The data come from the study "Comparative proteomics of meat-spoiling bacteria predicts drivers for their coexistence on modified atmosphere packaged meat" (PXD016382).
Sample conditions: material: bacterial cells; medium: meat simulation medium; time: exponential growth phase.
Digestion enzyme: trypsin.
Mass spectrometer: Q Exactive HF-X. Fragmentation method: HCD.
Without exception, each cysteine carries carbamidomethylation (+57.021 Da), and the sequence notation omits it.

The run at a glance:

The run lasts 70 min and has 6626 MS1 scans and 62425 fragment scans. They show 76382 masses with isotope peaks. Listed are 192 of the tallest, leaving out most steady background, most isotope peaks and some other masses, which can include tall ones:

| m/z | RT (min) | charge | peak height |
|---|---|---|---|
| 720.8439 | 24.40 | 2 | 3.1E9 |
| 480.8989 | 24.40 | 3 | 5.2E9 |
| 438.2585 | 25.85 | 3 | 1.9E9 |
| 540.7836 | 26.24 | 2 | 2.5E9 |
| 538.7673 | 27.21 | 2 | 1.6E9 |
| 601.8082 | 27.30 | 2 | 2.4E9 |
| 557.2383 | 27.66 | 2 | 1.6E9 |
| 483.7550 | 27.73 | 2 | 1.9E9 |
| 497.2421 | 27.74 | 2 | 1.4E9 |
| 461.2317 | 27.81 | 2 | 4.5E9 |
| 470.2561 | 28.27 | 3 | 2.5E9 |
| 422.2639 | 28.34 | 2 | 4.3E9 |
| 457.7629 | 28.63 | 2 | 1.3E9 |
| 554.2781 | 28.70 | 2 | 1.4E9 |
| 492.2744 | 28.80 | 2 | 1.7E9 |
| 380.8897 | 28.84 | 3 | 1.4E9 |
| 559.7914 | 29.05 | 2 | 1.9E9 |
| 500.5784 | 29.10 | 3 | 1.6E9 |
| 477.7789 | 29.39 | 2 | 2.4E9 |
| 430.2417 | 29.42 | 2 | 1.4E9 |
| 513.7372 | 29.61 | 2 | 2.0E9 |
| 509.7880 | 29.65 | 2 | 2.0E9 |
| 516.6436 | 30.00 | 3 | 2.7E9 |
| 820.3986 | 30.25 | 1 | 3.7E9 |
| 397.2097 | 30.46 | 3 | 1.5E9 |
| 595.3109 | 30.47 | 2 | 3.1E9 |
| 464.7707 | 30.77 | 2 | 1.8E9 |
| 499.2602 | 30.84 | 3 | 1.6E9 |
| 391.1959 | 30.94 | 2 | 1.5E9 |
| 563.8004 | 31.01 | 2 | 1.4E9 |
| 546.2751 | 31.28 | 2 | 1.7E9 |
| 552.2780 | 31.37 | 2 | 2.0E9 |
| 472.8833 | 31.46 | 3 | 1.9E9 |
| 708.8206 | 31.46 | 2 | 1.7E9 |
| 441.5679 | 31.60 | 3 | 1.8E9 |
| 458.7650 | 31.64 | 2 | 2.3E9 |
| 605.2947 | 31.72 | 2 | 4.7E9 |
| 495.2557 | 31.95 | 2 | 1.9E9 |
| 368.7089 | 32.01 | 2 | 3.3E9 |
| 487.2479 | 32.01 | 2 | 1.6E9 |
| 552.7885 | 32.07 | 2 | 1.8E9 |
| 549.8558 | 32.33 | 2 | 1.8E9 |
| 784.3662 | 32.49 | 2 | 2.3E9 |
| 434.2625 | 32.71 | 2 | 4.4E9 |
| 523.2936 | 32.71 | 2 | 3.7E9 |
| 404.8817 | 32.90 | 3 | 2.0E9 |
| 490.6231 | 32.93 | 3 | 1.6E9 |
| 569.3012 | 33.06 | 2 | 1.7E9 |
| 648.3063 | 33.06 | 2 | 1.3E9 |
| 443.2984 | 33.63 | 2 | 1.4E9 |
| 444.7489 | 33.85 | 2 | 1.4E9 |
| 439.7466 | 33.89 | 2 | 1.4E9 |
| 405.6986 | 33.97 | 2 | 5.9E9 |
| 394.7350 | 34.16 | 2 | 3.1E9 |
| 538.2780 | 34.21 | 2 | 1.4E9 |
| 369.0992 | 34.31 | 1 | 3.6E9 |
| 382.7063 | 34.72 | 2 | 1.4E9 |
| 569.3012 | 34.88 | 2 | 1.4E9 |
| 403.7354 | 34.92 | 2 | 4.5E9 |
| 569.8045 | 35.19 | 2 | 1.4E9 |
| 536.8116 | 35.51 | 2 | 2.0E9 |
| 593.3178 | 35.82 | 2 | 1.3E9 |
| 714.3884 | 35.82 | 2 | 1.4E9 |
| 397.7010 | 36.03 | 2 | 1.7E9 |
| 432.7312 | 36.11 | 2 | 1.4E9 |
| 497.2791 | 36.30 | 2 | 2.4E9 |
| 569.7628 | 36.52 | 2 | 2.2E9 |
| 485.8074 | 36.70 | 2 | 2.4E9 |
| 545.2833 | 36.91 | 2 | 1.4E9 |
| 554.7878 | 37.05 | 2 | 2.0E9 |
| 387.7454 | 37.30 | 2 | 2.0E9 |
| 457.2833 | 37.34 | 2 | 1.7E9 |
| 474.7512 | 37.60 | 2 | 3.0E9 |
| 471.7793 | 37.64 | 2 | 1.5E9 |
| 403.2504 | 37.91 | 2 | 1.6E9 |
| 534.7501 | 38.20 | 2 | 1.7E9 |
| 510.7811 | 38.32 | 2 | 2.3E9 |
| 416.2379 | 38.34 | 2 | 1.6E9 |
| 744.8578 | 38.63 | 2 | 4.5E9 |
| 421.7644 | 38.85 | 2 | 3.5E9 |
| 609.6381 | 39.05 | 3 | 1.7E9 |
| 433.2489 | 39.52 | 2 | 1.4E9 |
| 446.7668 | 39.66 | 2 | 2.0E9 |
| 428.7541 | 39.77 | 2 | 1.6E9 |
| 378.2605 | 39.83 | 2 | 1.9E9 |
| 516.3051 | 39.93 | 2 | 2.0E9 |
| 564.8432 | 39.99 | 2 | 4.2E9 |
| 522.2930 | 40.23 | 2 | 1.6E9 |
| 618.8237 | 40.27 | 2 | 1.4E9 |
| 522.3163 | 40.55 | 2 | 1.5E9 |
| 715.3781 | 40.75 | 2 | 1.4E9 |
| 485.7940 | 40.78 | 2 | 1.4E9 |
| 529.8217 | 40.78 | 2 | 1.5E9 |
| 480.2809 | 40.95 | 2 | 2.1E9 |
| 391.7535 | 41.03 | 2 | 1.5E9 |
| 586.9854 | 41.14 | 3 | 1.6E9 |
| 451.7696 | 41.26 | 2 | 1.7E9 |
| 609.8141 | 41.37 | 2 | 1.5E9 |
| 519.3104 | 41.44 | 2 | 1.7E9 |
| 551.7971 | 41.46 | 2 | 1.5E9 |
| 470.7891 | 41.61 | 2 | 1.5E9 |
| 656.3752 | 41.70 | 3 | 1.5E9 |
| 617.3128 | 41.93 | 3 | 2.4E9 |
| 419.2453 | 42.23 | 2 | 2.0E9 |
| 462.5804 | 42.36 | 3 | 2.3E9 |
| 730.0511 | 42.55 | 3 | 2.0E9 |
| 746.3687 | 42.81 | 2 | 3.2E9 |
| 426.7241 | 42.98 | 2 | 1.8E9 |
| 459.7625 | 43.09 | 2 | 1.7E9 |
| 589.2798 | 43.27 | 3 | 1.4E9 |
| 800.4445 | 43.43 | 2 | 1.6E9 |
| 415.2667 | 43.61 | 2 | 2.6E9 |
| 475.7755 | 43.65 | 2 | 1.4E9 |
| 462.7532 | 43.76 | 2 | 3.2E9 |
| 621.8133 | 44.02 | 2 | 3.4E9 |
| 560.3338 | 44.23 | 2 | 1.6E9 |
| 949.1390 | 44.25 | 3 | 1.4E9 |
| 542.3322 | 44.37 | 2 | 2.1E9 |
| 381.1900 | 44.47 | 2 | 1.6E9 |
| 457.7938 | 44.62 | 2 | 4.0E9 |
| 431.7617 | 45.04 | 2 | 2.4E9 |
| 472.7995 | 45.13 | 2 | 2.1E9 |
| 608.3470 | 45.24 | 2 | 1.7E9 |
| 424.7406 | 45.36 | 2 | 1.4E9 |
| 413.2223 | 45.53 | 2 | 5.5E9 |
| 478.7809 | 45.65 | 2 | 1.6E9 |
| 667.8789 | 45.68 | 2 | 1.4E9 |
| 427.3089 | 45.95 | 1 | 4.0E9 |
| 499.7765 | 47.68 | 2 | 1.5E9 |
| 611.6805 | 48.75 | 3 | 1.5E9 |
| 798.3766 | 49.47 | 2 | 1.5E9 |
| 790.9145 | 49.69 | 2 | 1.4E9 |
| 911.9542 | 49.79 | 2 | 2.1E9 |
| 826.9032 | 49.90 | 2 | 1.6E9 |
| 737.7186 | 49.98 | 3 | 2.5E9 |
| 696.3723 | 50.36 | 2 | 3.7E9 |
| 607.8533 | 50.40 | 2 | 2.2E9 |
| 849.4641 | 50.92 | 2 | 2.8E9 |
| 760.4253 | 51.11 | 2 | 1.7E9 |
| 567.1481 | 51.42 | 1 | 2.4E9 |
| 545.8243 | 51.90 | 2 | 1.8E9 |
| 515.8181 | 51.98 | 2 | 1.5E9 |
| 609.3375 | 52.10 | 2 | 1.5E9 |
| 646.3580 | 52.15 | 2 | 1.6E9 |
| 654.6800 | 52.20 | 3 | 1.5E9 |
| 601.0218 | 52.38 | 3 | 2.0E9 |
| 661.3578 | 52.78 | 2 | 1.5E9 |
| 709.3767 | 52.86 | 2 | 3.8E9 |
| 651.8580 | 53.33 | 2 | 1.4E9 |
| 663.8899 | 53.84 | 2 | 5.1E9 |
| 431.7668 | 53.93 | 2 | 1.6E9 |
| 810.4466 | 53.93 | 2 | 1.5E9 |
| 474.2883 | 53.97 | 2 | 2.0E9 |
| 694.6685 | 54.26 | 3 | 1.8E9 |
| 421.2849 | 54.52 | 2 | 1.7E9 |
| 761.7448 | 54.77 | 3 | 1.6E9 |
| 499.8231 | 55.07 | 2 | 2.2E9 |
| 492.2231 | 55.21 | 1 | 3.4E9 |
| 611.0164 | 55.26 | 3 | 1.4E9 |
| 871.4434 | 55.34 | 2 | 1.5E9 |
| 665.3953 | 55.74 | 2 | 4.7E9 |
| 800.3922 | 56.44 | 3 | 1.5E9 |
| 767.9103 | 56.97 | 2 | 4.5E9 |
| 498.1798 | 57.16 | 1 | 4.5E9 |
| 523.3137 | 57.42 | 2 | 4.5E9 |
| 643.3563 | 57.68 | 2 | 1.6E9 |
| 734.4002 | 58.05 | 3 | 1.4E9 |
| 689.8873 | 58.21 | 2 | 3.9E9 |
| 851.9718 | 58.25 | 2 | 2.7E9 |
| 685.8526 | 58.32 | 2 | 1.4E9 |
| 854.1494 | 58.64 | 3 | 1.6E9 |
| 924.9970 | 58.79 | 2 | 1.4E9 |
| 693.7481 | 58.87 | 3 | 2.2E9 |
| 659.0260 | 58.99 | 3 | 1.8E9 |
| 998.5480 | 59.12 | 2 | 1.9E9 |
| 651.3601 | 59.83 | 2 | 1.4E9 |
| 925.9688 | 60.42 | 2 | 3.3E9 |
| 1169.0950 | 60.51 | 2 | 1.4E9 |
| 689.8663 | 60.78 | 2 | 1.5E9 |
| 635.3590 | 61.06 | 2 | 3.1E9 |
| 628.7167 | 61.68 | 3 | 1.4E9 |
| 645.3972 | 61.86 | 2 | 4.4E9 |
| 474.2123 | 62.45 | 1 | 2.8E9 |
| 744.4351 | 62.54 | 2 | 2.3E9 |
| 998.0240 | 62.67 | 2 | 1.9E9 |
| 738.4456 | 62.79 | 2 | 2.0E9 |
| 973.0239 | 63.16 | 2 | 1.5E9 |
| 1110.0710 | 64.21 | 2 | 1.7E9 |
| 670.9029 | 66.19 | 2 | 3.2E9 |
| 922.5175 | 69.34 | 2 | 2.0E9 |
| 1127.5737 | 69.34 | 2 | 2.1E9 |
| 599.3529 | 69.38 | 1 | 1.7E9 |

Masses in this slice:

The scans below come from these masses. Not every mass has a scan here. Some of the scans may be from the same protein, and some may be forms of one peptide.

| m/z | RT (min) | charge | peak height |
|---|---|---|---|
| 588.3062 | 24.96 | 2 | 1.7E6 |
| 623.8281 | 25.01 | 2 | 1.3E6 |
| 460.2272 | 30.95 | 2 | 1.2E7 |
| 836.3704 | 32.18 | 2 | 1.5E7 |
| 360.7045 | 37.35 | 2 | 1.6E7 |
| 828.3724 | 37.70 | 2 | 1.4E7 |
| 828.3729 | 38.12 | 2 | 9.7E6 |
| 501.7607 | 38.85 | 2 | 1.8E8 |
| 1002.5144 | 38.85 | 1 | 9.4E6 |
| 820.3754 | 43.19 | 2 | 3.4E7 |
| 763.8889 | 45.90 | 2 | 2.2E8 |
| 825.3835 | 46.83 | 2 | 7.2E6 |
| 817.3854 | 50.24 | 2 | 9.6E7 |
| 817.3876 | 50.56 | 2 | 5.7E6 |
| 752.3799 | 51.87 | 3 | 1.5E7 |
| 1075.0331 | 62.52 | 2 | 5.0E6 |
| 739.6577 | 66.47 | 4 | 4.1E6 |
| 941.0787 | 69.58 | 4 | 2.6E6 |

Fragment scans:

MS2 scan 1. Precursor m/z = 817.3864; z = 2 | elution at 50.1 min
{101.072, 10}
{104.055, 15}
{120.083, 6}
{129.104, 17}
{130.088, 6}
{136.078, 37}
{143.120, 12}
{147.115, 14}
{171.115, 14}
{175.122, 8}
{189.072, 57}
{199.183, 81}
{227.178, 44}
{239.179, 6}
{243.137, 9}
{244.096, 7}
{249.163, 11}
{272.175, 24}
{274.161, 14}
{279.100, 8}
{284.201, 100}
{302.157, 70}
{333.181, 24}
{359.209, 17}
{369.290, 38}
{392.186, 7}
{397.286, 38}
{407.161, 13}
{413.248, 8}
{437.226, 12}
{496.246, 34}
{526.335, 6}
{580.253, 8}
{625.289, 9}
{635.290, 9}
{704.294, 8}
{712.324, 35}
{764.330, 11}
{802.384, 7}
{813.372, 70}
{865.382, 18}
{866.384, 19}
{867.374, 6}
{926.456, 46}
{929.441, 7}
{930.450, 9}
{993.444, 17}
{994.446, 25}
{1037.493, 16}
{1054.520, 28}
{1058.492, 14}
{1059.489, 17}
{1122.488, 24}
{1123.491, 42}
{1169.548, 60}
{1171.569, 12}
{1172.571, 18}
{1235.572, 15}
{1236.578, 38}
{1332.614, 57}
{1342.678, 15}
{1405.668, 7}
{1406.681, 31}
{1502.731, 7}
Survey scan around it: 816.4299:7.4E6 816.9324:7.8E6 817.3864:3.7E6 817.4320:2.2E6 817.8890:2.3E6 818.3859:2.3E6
Candidate: MGIYDQLTSEYGEK
ID confidence: near certain
Not ruled out: -
Ions assigned: y7 (813.372); b3 (302.157); y10 (1169.548); y11 (1332.614); b2 (189.072); y8 (926.456); immonium Y (136.078); y6 (712.324); y4 (496.246); y9 (1054.520); y3 (333.181); y1-H2O (129.104); y9-NH3 (1037.493); immonium M (104.055); internal-GI (171.115); y1 (147.115); a3 (274.161); internal-YDQ (407.161); internal-GI-CO (143.120); immonium Q (101.072); y5 (625.289); internal-YD (279.100); b5 (580.253); internal-DQ (244.096); y13 (1502.731); internal-IYD (392.186); y1-NH3 (130.088)

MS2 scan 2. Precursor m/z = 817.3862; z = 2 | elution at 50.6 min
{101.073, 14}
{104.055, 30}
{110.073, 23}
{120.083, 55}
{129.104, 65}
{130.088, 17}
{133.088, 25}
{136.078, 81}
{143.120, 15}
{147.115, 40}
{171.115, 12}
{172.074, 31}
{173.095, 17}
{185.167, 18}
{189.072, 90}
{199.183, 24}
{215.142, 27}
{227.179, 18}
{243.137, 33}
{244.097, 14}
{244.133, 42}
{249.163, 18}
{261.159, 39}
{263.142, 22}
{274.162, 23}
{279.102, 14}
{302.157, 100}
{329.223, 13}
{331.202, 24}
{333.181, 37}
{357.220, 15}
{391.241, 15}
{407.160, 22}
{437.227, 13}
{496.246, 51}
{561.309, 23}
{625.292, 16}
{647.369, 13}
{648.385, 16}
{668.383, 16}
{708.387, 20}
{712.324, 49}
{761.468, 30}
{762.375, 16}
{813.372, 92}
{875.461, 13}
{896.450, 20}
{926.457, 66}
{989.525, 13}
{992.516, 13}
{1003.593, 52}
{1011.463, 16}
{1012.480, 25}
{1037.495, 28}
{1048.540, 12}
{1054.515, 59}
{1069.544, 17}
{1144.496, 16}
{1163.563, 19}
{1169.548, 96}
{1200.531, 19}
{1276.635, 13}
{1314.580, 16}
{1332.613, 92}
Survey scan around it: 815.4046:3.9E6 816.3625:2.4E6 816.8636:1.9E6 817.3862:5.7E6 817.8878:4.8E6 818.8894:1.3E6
The same precursor as scan 1 and at about the same time. The peaks in common include that scan's y4, y5, y6, y7, y8, y9, y10 and y11.
Candidate: MGIYDQLTSEYGEK
ID confidence: near certain
Not ruled out: -
Ions assigned: b3 (302.157); y10 (1169.548); y11 (1332.613); y7 (813.372); b2 (189.072); immonium Y (136.078); y8 (926.457); y1-H2O (129.104); y9 (1054.515); y4 (496.246); y6 (712.324); y1 (147.115); y3 (333.181); immonium M (104.055); y9-NH3 (1037.495); internal-LT (215.142); a3 (274.162); internal-YDQ (407.160); y1-NH3 (130.088); y5 (625.292); internal-GI-CO (143.120); immonium Q (101.073); internal-YD (279.102); internal-DQ (244.097); internal-GI (171.115)

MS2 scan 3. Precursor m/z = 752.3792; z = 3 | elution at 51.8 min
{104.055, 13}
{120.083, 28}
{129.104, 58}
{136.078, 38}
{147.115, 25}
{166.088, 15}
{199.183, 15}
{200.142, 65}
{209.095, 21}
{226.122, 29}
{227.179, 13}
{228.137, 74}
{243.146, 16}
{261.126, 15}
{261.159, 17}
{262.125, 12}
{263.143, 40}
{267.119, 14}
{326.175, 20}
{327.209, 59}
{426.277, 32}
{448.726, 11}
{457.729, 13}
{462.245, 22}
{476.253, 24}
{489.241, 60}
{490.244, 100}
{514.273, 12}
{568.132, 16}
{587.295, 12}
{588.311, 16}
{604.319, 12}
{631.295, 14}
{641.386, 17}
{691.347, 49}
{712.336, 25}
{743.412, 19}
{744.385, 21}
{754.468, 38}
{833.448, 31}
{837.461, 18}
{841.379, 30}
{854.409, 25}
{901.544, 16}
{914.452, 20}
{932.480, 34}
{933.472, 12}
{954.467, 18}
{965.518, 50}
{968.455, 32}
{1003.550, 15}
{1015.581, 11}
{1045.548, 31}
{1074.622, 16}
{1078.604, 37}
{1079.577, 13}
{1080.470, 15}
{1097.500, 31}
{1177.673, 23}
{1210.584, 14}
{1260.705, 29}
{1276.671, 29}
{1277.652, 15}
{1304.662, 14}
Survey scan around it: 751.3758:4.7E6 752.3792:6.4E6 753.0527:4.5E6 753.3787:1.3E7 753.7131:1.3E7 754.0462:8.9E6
Candidate: KNQEMLSTLLENYSQSQNK
ID confidence: near certain
Not ruled out: -
Ions assigned: y1-H2O (129.104); y6 (691.347); immonium Y (136.078); y8 (968.455); b9 (1045.548); y9 (1097.500); b2-NH3 (226.122); y7 (854.409); y1 (147.115); y4 (476.253); b6 (744.385); b8-H2O (914.452); y2 (261.159); b2 (243.146); y9-NH3 (1080.470); b5 (631.295); y10 (1210.584); immonium M (104.055); b8-H2O 2+ (457.729); b9-H2O 2+ (514.273)

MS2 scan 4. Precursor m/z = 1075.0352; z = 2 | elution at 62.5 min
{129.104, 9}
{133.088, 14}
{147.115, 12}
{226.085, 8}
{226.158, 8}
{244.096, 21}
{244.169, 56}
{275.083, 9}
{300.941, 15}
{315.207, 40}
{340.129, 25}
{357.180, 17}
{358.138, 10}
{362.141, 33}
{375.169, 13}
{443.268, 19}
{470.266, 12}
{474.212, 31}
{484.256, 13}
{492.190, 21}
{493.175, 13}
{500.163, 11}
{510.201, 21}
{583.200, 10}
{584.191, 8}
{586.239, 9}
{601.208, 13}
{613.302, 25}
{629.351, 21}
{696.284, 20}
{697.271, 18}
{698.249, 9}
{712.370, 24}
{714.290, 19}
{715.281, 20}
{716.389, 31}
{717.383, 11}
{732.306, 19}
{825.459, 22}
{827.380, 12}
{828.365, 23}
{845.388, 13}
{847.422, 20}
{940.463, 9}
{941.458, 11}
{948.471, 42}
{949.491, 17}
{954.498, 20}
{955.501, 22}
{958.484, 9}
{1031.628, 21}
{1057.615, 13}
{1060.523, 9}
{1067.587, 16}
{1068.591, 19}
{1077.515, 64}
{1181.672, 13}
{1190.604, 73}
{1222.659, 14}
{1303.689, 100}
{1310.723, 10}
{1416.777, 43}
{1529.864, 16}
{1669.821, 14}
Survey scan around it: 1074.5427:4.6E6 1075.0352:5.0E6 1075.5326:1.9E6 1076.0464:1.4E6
Candidate: ENNCTLILLETMSWQAPK isolated at M+1
ID confidence: very likely
Not ruled out: -
Ions assigned: y11 (1303.689); y10 (1190.604); y9 (1077.515); y2 (244.169); y12 (1416.777); y8 (948.471); y3 (315.207); internal-ETM (362.141); y6 (716.389); b3-H2O (340.129); b7-NH3 (828.365); y5 (629.351); b2 (244.096); b6-NH3 (715.281); y7 (847.422); y4 (443.268); b6-H2O (714.290); b6 (732.306); y13 (1529.864); b7 (845.388); b5-H2O (601.208); b7-H2O (827.380); y1 (147.115); b8-NH3 (941.458); b4-H2O (500.163); b3 (358.138); internal-NC (275.083); y1-H2O (129.104); b8 (958.484); b8-H2O (940.463); b2-H2O (226.085); y2-H2O (226.158)

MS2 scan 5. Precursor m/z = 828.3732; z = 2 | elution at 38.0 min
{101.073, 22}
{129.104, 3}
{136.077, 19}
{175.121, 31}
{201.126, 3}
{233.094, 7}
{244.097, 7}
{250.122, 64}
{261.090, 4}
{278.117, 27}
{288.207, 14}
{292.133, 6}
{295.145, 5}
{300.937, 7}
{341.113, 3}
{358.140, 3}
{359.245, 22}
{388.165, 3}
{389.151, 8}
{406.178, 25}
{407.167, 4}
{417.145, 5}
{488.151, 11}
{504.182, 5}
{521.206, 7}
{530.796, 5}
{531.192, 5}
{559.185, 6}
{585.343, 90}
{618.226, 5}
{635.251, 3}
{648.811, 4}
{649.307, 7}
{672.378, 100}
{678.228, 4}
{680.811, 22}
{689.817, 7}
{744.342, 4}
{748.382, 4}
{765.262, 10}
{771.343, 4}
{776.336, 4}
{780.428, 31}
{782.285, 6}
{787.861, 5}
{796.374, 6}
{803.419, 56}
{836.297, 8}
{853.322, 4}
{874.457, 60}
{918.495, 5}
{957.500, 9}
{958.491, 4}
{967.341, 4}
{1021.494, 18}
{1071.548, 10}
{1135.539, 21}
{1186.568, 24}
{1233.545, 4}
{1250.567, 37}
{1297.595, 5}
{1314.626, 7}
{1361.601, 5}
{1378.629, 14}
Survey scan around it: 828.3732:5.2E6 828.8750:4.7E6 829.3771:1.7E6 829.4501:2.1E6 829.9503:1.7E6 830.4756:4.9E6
Candidate: NYQDNM[Oxidation]AMSPEAIR
ID confidence: near certain
Not ruled out: -
Ions assigned: y6 (672.378); y5 (585.343); a2 (250.122); y8 (874.457); y7 (803.419); y11 (1250.567); y1 (175.121); b2 (278.117); b3 (406.178); y11-CH4SO (1186.568); y3 (359.245); y12-H2O 2+ (680.811); immonium Q (101.073); y10 (1135.539); immonium Y (136.077); y9 (1021.494); y2 (288.207); y12 (1378.629); b6-NH3 (765.262); y9-CH4SO (957.500); b3-NH3 (389.151); b7-NH3 (836.297); internal-QD (244.097); b4 (521.206); y12-CH4SO (1314.626); y12 2+ (689.817); internal-YQ (292.133); b6 (782.285); p-CH4SO 2+ (796.374); y12-NH3 (1361.601); b5-NH3 (618.226); b4-NH3 (504.182); y11-NH3 (1233.545); b7 (853.322); y13 2+ (771.343); b8-NH3 (967.341); b2-NH3 (261.090); internal-QDN (358.140); b5 (635.251); b3-H2O (388.165)

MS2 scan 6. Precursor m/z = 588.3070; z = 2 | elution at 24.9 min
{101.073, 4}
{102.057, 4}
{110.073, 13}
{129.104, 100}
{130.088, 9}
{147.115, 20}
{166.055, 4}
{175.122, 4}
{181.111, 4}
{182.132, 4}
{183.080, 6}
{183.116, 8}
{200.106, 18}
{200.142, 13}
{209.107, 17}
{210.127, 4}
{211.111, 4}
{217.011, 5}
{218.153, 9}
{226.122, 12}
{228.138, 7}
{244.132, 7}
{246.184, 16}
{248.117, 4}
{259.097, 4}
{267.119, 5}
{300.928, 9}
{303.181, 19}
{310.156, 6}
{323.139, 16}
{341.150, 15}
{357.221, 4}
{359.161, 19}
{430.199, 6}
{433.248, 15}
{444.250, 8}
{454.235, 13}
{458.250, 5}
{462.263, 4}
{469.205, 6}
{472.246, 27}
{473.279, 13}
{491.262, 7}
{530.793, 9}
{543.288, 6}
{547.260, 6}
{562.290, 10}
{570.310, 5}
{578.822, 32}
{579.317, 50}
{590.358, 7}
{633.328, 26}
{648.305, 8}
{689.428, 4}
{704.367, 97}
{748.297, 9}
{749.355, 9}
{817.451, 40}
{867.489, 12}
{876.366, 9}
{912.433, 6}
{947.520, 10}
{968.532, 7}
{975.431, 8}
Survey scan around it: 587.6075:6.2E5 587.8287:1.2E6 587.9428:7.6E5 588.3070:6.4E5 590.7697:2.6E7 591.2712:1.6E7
Candidate: DDKIAAESQAK
ID confidence: near certain
Not ruled out: -
Ions assigned: y1-H2O (129.104); y7 (704.367); y8 (817.451); b4 (472.246); y6 (633.328); y1 (147.115); b3 (359.161); y4 (433.248); b3-H2O (341.150); y2-H2O (200.142); b4-H2O (454.235); y9 2+ (473.279); y5 (562.290); y1-NH3 (130.088); y2 (218.153); y10 2+ (530.793); a4 (444.250); b5 (543.288); immonium E (102.057); immonium Q (101.073)

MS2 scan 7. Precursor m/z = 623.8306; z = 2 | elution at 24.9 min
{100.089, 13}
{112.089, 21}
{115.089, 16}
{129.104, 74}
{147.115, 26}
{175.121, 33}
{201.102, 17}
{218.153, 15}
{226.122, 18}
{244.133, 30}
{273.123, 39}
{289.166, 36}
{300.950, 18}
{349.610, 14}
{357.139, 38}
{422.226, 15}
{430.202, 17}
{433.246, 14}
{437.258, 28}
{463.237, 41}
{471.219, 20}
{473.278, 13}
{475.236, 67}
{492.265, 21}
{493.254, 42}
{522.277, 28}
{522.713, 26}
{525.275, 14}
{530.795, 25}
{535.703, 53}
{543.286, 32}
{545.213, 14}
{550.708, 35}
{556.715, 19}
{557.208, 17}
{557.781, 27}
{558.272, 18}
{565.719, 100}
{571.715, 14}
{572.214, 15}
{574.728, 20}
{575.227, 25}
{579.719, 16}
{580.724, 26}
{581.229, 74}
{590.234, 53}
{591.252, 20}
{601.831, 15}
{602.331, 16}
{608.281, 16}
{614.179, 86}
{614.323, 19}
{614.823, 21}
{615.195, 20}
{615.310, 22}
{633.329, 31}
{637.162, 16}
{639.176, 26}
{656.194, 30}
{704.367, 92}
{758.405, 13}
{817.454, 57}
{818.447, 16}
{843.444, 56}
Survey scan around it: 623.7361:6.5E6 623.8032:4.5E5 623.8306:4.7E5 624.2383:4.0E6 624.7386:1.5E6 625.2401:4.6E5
Compared with scan 6, the neutral mass is about 71.05 Da heavier. Recurring here: scan 6's y1, y2, y4, y6, y7, y8, y9 2+ and y10 2+. Shifted by that mass: that scan's b3 to 430.202 (b4 here), b4 to 543.286 (b5 here), b5 to 614.323 (b6 here).
Candidate: ADDKIAAESQAK
ID confidence: very likely
Not ruled out: -
Ions assigned: y7 (704.367); y1-H2O (129.104); y8 (817.454); b5 (543.286); y6 (633.329); y10-NH3 2+ (522.277); y1 (147.115); y10 2+ (530.795); p-NH3 2+ (615.310); p-H2O 2+ (614.823); b6 (614.323); b4 (430.202); y2 (218.153); b5-H2O (525.275); y4 (433.246); y9 2+ (473.278)

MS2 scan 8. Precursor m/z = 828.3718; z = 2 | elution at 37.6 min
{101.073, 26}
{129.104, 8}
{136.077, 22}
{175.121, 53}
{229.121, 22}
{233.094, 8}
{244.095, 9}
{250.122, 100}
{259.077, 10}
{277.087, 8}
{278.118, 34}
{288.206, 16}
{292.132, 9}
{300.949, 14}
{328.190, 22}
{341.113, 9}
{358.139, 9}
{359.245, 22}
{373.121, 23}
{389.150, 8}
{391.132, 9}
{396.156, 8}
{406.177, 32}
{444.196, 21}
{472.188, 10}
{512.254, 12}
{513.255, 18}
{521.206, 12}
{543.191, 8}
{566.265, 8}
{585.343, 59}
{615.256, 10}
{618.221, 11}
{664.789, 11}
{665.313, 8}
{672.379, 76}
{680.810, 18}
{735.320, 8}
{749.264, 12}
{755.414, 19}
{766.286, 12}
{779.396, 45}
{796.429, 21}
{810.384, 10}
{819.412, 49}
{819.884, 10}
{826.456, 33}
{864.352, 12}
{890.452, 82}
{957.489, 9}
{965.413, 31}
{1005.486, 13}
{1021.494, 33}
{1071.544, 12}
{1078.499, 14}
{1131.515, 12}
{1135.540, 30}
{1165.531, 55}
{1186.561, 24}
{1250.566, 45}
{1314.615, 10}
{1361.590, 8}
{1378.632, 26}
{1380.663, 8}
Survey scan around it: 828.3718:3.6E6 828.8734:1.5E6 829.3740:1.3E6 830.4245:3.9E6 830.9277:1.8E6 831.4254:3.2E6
The same precursor as scan 5 and at about the same time. A modification may sit on another residue here, which would move the fragments between the two sites. Recurring here: scan 5's y2, y3, y5, y6, y9, y10, y11 and y12.
Candidate: NYQDNMAM[Oxidation]SPEAIR
ID confidence: near certain
Not ruled out: -
Ions assigned: a2 (250.122); y8 (890.452); y6 (672.379); y5 (585.343); y1 (175.121); y7 (819.412); y11 (1250.566); b2 (278.118); y9 (1021.494); y8-CH4SO (826.456); b3 (406.177); y10 (1135.540); y12 (1378.632); immonium Q (101.073); y11-CH4SO (1186.561); y3 (359.245); immonium Y (136.077); y7-CH4SO (755.414); y12-H2O 2+ (680.810); y2 (288.206); y10-CH4SO (1071.544); b6 (766.286); b6-NH3 (749.264); b4 (521.206); b5-NH3 (618.221); internal-YQ (292.132); internal-QD (244.095); internal-QDN (358.139); y9-CH4SO (957.489); y12-NH3 (1361.590); b3-NH3 (389.150)

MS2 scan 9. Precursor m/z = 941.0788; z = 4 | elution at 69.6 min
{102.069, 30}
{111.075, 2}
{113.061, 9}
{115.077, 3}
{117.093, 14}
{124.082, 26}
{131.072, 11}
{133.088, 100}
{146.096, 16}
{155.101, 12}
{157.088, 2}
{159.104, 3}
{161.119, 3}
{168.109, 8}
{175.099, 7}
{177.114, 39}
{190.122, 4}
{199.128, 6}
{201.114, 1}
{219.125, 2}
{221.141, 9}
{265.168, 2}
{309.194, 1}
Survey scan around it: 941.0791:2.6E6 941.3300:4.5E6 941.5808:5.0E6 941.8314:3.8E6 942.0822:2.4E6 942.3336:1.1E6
Candidate: unidentified

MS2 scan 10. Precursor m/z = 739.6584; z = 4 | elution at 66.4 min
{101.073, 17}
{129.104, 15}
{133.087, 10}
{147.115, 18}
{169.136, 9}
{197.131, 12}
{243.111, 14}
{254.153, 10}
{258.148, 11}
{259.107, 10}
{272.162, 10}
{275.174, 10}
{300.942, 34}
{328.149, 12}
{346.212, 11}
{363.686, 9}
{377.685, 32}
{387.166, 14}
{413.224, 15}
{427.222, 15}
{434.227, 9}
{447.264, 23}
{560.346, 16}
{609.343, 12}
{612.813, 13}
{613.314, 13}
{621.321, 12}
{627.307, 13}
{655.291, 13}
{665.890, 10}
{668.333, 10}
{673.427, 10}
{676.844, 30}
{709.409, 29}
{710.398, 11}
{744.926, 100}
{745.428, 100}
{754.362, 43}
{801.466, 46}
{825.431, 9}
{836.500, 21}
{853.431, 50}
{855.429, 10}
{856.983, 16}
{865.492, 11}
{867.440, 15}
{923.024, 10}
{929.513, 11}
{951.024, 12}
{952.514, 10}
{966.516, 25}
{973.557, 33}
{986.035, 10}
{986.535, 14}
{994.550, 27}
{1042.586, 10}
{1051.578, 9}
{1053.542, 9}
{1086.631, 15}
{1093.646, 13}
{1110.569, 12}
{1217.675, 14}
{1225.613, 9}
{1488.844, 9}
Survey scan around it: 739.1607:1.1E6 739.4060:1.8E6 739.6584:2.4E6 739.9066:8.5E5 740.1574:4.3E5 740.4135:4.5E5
Candidate: no peptide assigned

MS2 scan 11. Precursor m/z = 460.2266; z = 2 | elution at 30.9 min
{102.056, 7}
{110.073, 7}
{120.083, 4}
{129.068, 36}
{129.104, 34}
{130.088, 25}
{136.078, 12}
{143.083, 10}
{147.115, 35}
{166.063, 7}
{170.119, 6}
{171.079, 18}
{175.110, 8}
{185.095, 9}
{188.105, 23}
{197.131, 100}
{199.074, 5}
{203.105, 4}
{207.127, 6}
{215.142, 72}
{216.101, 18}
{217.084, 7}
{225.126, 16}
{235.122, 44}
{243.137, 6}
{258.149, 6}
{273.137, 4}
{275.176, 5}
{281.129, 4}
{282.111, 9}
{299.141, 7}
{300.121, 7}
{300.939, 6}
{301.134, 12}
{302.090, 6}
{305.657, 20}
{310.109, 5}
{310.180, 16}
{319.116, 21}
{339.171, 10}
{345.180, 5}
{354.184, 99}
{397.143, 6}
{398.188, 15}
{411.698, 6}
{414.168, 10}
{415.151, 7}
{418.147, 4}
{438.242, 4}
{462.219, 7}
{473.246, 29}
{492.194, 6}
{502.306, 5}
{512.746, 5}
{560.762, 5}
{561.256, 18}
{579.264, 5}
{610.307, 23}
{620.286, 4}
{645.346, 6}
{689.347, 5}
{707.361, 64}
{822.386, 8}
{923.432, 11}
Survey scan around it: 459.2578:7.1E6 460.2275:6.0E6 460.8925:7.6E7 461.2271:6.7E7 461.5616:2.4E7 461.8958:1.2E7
Candidate: unknown

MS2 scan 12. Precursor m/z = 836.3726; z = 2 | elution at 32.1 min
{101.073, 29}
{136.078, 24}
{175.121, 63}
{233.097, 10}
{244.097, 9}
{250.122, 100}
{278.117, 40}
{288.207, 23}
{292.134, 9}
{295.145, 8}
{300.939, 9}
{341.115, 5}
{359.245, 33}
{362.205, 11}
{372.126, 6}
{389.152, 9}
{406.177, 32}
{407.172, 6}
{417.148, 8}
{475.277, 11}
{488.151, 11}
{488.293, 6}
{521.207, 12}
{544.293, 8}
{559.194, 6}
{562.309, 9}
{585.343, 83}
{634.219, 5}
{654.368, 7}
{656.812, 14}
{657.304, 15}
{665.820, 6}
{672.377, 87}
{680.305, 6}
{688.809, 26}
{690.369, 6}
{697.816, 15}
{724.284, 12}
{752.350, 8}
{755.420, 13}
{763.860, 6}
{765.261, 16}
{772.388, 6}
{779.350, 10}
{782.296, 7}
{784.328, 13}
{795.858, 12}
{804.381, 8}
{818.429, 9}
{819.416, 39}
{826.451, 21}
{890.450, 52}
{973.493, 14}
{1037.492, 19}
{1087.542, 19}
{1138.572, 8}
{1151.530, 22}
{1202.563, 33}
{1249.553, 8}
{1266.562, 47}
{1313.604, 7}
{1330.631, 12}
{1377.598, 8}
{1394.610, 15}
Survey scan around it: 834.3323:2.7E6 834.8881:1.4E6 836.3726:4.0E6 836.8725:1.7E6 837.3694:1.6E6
Relative to scan 5, this peptide measures about 16.00 Da heavier. The peaks in common include scan 5's b3, b4, b6, y1, y2, y3, y5 and y6. Shifted by that mass: that scan's y7 to 819.416, y8 to 890.450, y9 to 1037.492, y10 to 1151.530, y11 to 1266.562.
Candidate: NYQDNM[Oxidation]AM[Oxidation]SPEAIR
ID confidence: near certain
Not ruled out: -
Ions assigned: a2 (250.122); y6 (672.377); y5 (585.343); y1 (175.121); y8 (890.450); y11 (1266.562); b2 (278.117); y7 (819.416); y11-CH4SO (1202.563); y3 (359.245); b3 (406.177); immonium Q (101.073); y12-H2O 2+ (688.809); immonium Y (136.078); y2 (288.207); y10 (1151.530); y8-CH4SO (826.451); y9 (1037.492); b6-NH3 (765.261); y12 2+ (697.816); y12 (1394.610); y9-CH4SO (973.493); y7-CH4SO (755.420); y12-CH4SO (1330.631); b4 (521.207); y13 2+ (779.350); internal-QD (244.097); b3-NH3 (389.152); internal-YQ (292.134); y12-NH3 (1377.598); b6 (782.296); y6-H2O (654.368); y12-CH4SO 2+ (665.820); y4 (488.293)

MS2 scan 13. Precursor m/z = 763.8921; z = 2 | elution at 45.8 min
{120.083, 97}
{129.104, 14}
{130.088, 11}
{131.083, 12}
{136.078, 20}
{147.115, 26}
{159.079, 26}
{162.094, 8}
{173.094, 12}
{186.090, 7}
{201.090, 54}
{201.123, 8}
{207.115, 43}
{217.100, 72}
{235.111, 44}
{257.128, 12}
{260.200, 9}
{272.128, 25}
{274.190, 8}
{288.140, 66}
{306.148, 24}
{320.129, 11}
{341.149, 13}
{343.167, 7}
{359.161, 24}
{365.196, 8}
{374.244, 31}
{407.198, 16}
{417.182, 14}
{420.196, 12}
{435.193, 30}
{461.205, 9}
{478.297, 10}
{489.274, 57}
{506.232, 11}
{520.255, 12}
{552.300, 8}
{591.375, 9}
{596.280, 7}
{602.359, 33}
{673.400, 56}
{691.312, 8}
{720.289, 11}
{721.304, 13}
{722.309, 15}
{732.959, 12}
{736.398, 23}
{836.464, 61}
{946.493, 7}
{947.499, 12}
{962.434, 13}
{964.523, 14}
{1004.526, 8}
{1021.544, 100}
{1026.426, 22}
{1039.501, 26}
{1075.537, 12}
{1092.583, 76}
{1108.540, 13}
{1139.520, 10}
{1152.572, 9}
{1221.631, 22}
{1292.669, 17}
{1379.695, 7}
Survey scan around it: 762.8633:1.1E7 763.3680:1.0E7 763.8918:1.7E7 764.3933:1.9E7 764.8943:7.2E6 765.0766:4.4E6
Candidate: FSAEAGQYAIDNIK
ID confidence: near certain
Not ruled out: -
Ions assigned: y9 (1021.544); immonium F (120.083); y10 (1092.583); b2-H2O (217.100); b3-H2O (288.140); y7 (836.464); y4 (489.274); y6 (673.400); internal-AE (201.090); b2 (235.111); a2 (207.115); y5 (602.359); y3 (374.244); b4 (435.193); y1 (147.115); internal-SA (159.079); internal-AEA (272.128); b3 (306.148); internal-SAEA (359.161); y11 (1221.631); immonium Y (136.078); y12 (1292.669); a4 (407.198); y8 (964.523); y1-H2O (129.104); b4-H2O (417.182); y8-NH3 (947.499); internal-AE-CO (173.094); internal-AGQ (257.128); internal-SA-CO (131.083); internal-AGQY (420.196); b5 (506.232); y1-NH3 (130.088); y2 (260.200); b7 (691.312); y9-NH3 (1004.526); y13 (1379.695); internal-IDN (343.167); internal-GQ (186.090)
Likely also present: NIHIIEGM[Oxidation]DILGGSNDGSGTM[Oxidation]K (3+, m/z 764.37): b3 (365.196); y6 (596.280); y11 (1026.426); b9 (1039.501); y12 (1139.520)

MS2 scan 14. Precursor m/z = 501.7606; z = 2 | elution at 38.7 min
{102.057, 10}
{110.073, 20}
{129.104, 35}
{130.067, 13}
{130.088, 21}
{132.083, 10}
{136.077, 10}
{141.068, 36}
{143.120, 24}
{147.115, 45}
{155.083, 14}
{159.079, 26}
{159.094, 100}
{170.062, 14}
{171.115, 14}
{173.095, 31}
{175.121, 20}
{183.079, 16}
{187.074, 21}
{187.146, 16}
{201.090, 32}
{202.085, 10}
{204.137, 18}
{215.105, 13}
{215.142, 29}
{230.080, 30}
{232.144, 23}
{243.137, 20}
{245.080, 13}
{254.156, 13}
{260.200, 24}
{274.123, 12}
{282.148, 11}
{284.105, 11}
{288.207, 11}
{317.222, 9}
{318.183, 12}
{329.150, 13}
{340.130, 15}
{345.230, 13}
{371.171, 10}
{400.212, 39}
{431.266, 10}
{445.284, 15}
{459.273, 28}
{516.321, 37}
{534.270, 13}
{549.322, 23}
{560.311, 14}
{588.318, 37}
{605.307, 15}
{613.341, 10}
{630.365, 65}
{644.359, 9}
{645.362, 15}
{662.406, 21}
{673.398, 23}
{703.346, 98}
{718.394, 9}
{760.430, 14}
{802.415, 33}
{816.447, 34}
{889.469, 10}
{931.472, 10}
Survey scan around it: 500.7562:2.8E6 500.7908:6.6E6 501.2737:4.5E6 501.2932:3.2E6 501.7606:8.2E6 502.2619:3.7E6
Candidate: ADWNANALK
ID confidence: near certain
Not ruled out: -
Ions assigned: immonium W (159.094); y6 (630.365); y1 (147.115); y7-NH3 2+ (400.212); y5 (516.321); y1-H2O (129.104); y7 (816.447); a2 (159.079); y2 (260.200); b2 (187.074); y1-NH3 (130.088); y4 (445.284); internal-NANA (371.171); y8 (931.472); y6-NH3 (613.341)

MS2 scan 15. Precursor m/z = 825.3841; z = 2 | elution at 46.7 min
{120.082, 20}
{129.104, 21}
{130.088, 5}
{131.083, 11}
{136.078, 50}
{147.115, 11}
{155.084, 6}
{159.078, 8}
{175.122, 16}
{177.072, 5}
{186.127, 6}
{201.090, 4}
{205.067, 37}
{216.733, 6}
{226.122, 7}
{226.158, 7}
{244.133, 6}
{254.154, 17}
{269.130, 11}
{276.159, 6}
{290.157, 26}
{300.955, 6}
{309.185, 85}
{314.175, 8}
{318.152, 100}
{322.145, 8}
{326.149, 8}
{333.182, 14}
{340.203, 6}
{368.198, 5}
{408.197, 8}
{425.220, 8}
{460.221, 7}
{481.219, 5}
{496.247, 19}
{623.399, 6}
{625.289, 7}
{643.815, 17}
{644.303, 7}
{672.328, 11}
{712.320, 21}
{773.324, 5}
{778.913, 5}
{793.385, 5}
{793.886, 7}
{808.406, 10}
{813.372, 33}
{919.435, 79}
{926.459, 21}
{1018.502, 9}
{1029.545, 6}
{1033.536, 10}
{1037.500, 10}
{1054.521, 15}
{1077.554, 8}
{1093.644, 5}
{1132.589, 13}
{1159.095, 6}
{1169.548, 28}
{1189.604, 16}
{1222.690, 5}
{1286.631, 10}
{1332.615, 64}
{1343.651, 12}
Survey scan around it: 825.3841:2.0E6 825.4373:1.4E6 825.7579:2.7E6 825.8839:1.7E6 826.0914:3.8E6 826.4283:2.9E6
Against scan 1, this peptide measures about 16.00 Da heavier. Recurring here: scan 1's y4, y5, y6, y7, y8, y9, y10 and y11. Moved by the same mass: that scan's b2 to 205.067, b3 to 318.152.
Candidate: M[Oxidation]GIYDQLTSEYGEK
ID confidence: near certain
Not ruled out: -
Ions assigned: b3 (318.152); y11 (1332.615); immonium Y (136.078); b2 (205.067); y7 (813.372); y10 (1169.548); a3 (290.157); y6 (712.320); y8 (926.459); y1-H2O (129.104); y4 (496.247); b3-CH4SO (254.154); y9 (1054.521); y3 (333.182); y1 (147.115); y9-NH3 (1037.500); p-CH4SO 2+ 13C (793.886); y5 (625.289); y2 (276.159); y1-NH3 (130.088); a2 (177.072); p-CH4SO 2+ (793.385); b4 (481.219)

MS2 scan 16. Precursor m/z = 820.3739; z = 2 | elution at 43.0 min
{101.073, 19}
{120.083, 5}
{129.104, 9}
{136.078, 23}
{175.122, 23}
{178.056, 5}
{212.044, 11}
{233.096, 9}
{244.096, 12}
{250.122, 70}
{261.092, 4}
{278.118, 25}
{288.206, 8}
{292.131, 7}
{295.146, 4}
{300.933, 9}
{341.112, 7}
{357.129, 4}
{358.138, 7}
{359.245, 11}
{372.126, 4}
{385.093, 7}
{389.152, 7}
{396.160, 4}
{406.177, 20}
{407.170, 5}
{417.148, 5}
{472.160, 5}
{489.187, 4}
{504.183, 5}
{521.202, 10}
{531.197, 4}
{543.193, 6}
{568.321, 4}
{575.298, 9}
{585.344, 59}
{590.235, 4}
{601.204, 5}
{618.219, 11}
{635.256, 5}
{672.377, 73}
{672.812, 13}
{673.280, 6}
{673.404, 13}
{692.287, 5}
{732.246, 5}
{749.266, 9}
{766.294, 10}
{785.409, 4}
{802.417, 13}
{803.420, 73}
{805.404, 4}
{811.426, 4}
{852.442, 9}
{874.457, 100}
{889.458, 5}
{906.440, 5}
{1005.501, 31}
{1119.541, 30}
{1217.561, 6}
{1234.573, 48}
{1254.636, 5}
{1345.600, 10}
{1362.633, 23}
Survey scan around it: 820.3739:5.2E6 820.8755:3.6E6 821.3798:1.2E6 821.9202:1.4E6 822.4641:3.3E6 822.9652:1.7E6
Compared with scan 8, the neutral mass is about 16.00 Da lighter. The peaks in common include that scan's b3, b4, b6, y1, y2, y3, y5 and y6. Shifted by that mass: that scan's y7 to 803.420, y8 to 874.457, y9 to 1005.501, y10 to 1119.541, y11 to 1234.573.
Candidate: NYQDNMAMSPEAIR
ID confidence: near certain
Not ruled out: -
Ions assigned: y8 (874.457); y6 (672.377); y7 (803.420); a2 (250.122); y5 (585.344); y11 (1234.573); y9 (1005.501); y10 (1119.541); b2 (278.118); y1 (175.122); immonium Y (136.078); y12 (1362.633); b3 (406.177); immonium Q (101.073); y12-H2O 2+ (672.812); internal-QD (244.096); y3 (359.245); b5-NH3 (618.219); y12-NH3 (1345.600); b6 (766.294); b4 (521.202); b6-NH3 (749.266); y2 (288.206); b3-NH3 (389.152); internal-QDN (358.138); internal-YQ (292.131); b5 (635.256); b4-NH3 (504.183); y7-H2O (785.409); internal-QDNM (489.187); b2-NH3 (261.092); y5-NH3 (568.321)

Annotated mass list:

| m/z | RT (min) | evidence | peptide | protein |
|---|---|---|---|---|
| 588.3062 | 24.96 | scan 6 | DDKIAAESQAK | Putative host cell surface-exposed lipoprotein Ltp-like HTH region domain-containing protein (A0A7Z8G3E2) |
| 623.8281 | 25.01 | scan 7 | ADDKIAAESQAK | Putative host cell surface-exposed lipoprotein Ltp-like HTH region domain-containing protein (A0A7Z8G3E2) |
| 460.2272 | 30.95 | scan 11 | not assigned | - |
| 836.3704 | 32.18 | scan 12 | NYQDNM[Oxidation]AM[Oxidation]SPEAIR | Putative host cell surface-exposed lipoprotein Ltp-like HTH region domain-containing protein (A0A7Z8G3E2) |
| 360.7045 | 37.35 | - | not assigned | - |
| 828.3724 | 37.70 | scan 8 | NYQDNMAM[Oxidation]SPEAIR | Putative host cell surface-exposed lipoprotein Ltp-like HTH region domain-containing protein (A0A7Z8G3E2) |
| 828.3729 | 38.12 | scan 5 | NYQDNM[Oxidation]AMSPEAIR | Putative host cell surface-exposed lipoprotein Ltp-like HTH region domain-containing protein (A0A7Z8G3E2) |
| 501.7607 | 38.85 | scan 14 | ADWNANALK | Putative host cell surface-exposed lipoprotein Ltp-like HTH region domain-containing protein (A0A7Z8G3E2) |
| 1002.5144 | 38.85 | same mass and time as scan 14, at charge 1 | ADWNANALK | Putative host cell surface-exposed lipoprotein Ltp-like HTH region domain-containing protein (A0A7Z8G3E2) |
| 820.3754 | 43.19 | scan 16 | NYQDNMAMSPEAIR | Putative host cell surface-exposed lipoprotein Ltp-like HTH region domain-containing protein (A0A7Z8G3E2) |
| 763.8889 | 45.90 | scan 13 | FSAEAGQYAIDNIK | Putative host cell surface-exposed lipoprotein Ltp-like HTH region domain-containing protein (A0A7Z8G3E2) |
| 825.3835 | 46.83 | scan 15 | M[Oxidation]GIYDQLTSEYGEK | Putative host cell surface-exposed lipoprotein Ltp-like HTH region domain-containing protein (A0A7Z8G3E2) |
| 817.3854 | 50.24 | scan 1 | MGIYDQLTSEYGEK | Putative host cell surface-exposed lipoprotein Ltp-like HTH region domain-containing protein (A0A7Z8G3E2) |
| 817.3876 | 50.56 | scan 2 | MGIYDQLTSEYGEK | Putative host cell surface-exposed lipoprotein Ltp-like HTH region domain-containing protein (A0A7Z8G3E2) |
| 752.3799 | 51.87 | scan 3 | KNQEMLSTLLENYSQSQNK | GNAT family N-acetyltransferase (A0AAW9JNY3) |
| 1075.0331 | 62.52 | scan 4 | ENNCTLILLETMSWQAPK isolated at M+1 | GNAT family N-acetyltransferase (A0AAW9JNY3) |
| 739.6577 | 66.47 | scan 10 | not assigned | - |
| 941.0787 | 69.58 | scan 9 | not assigned | - |

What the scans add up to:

- Scans 1, 2, 5, 6, 7, 8, 12, 13, 14, 15 and 16: 6 peptides of Putative host cell surface-exposed lipoprotein Ltp-like HTH region domain-containing protein (CKN69_11870, A0A7Z8G3E2). These scans cover residues 65-76, 112-148 and 152-165 of its 190 residues.
- Scans 3 and 4: 2 peptides of GNAT family N-acetyltransferase (RAK27_00795, A0AAW9JNY3). These scans cover residues 10-28 and 91-108 of its 139 residues.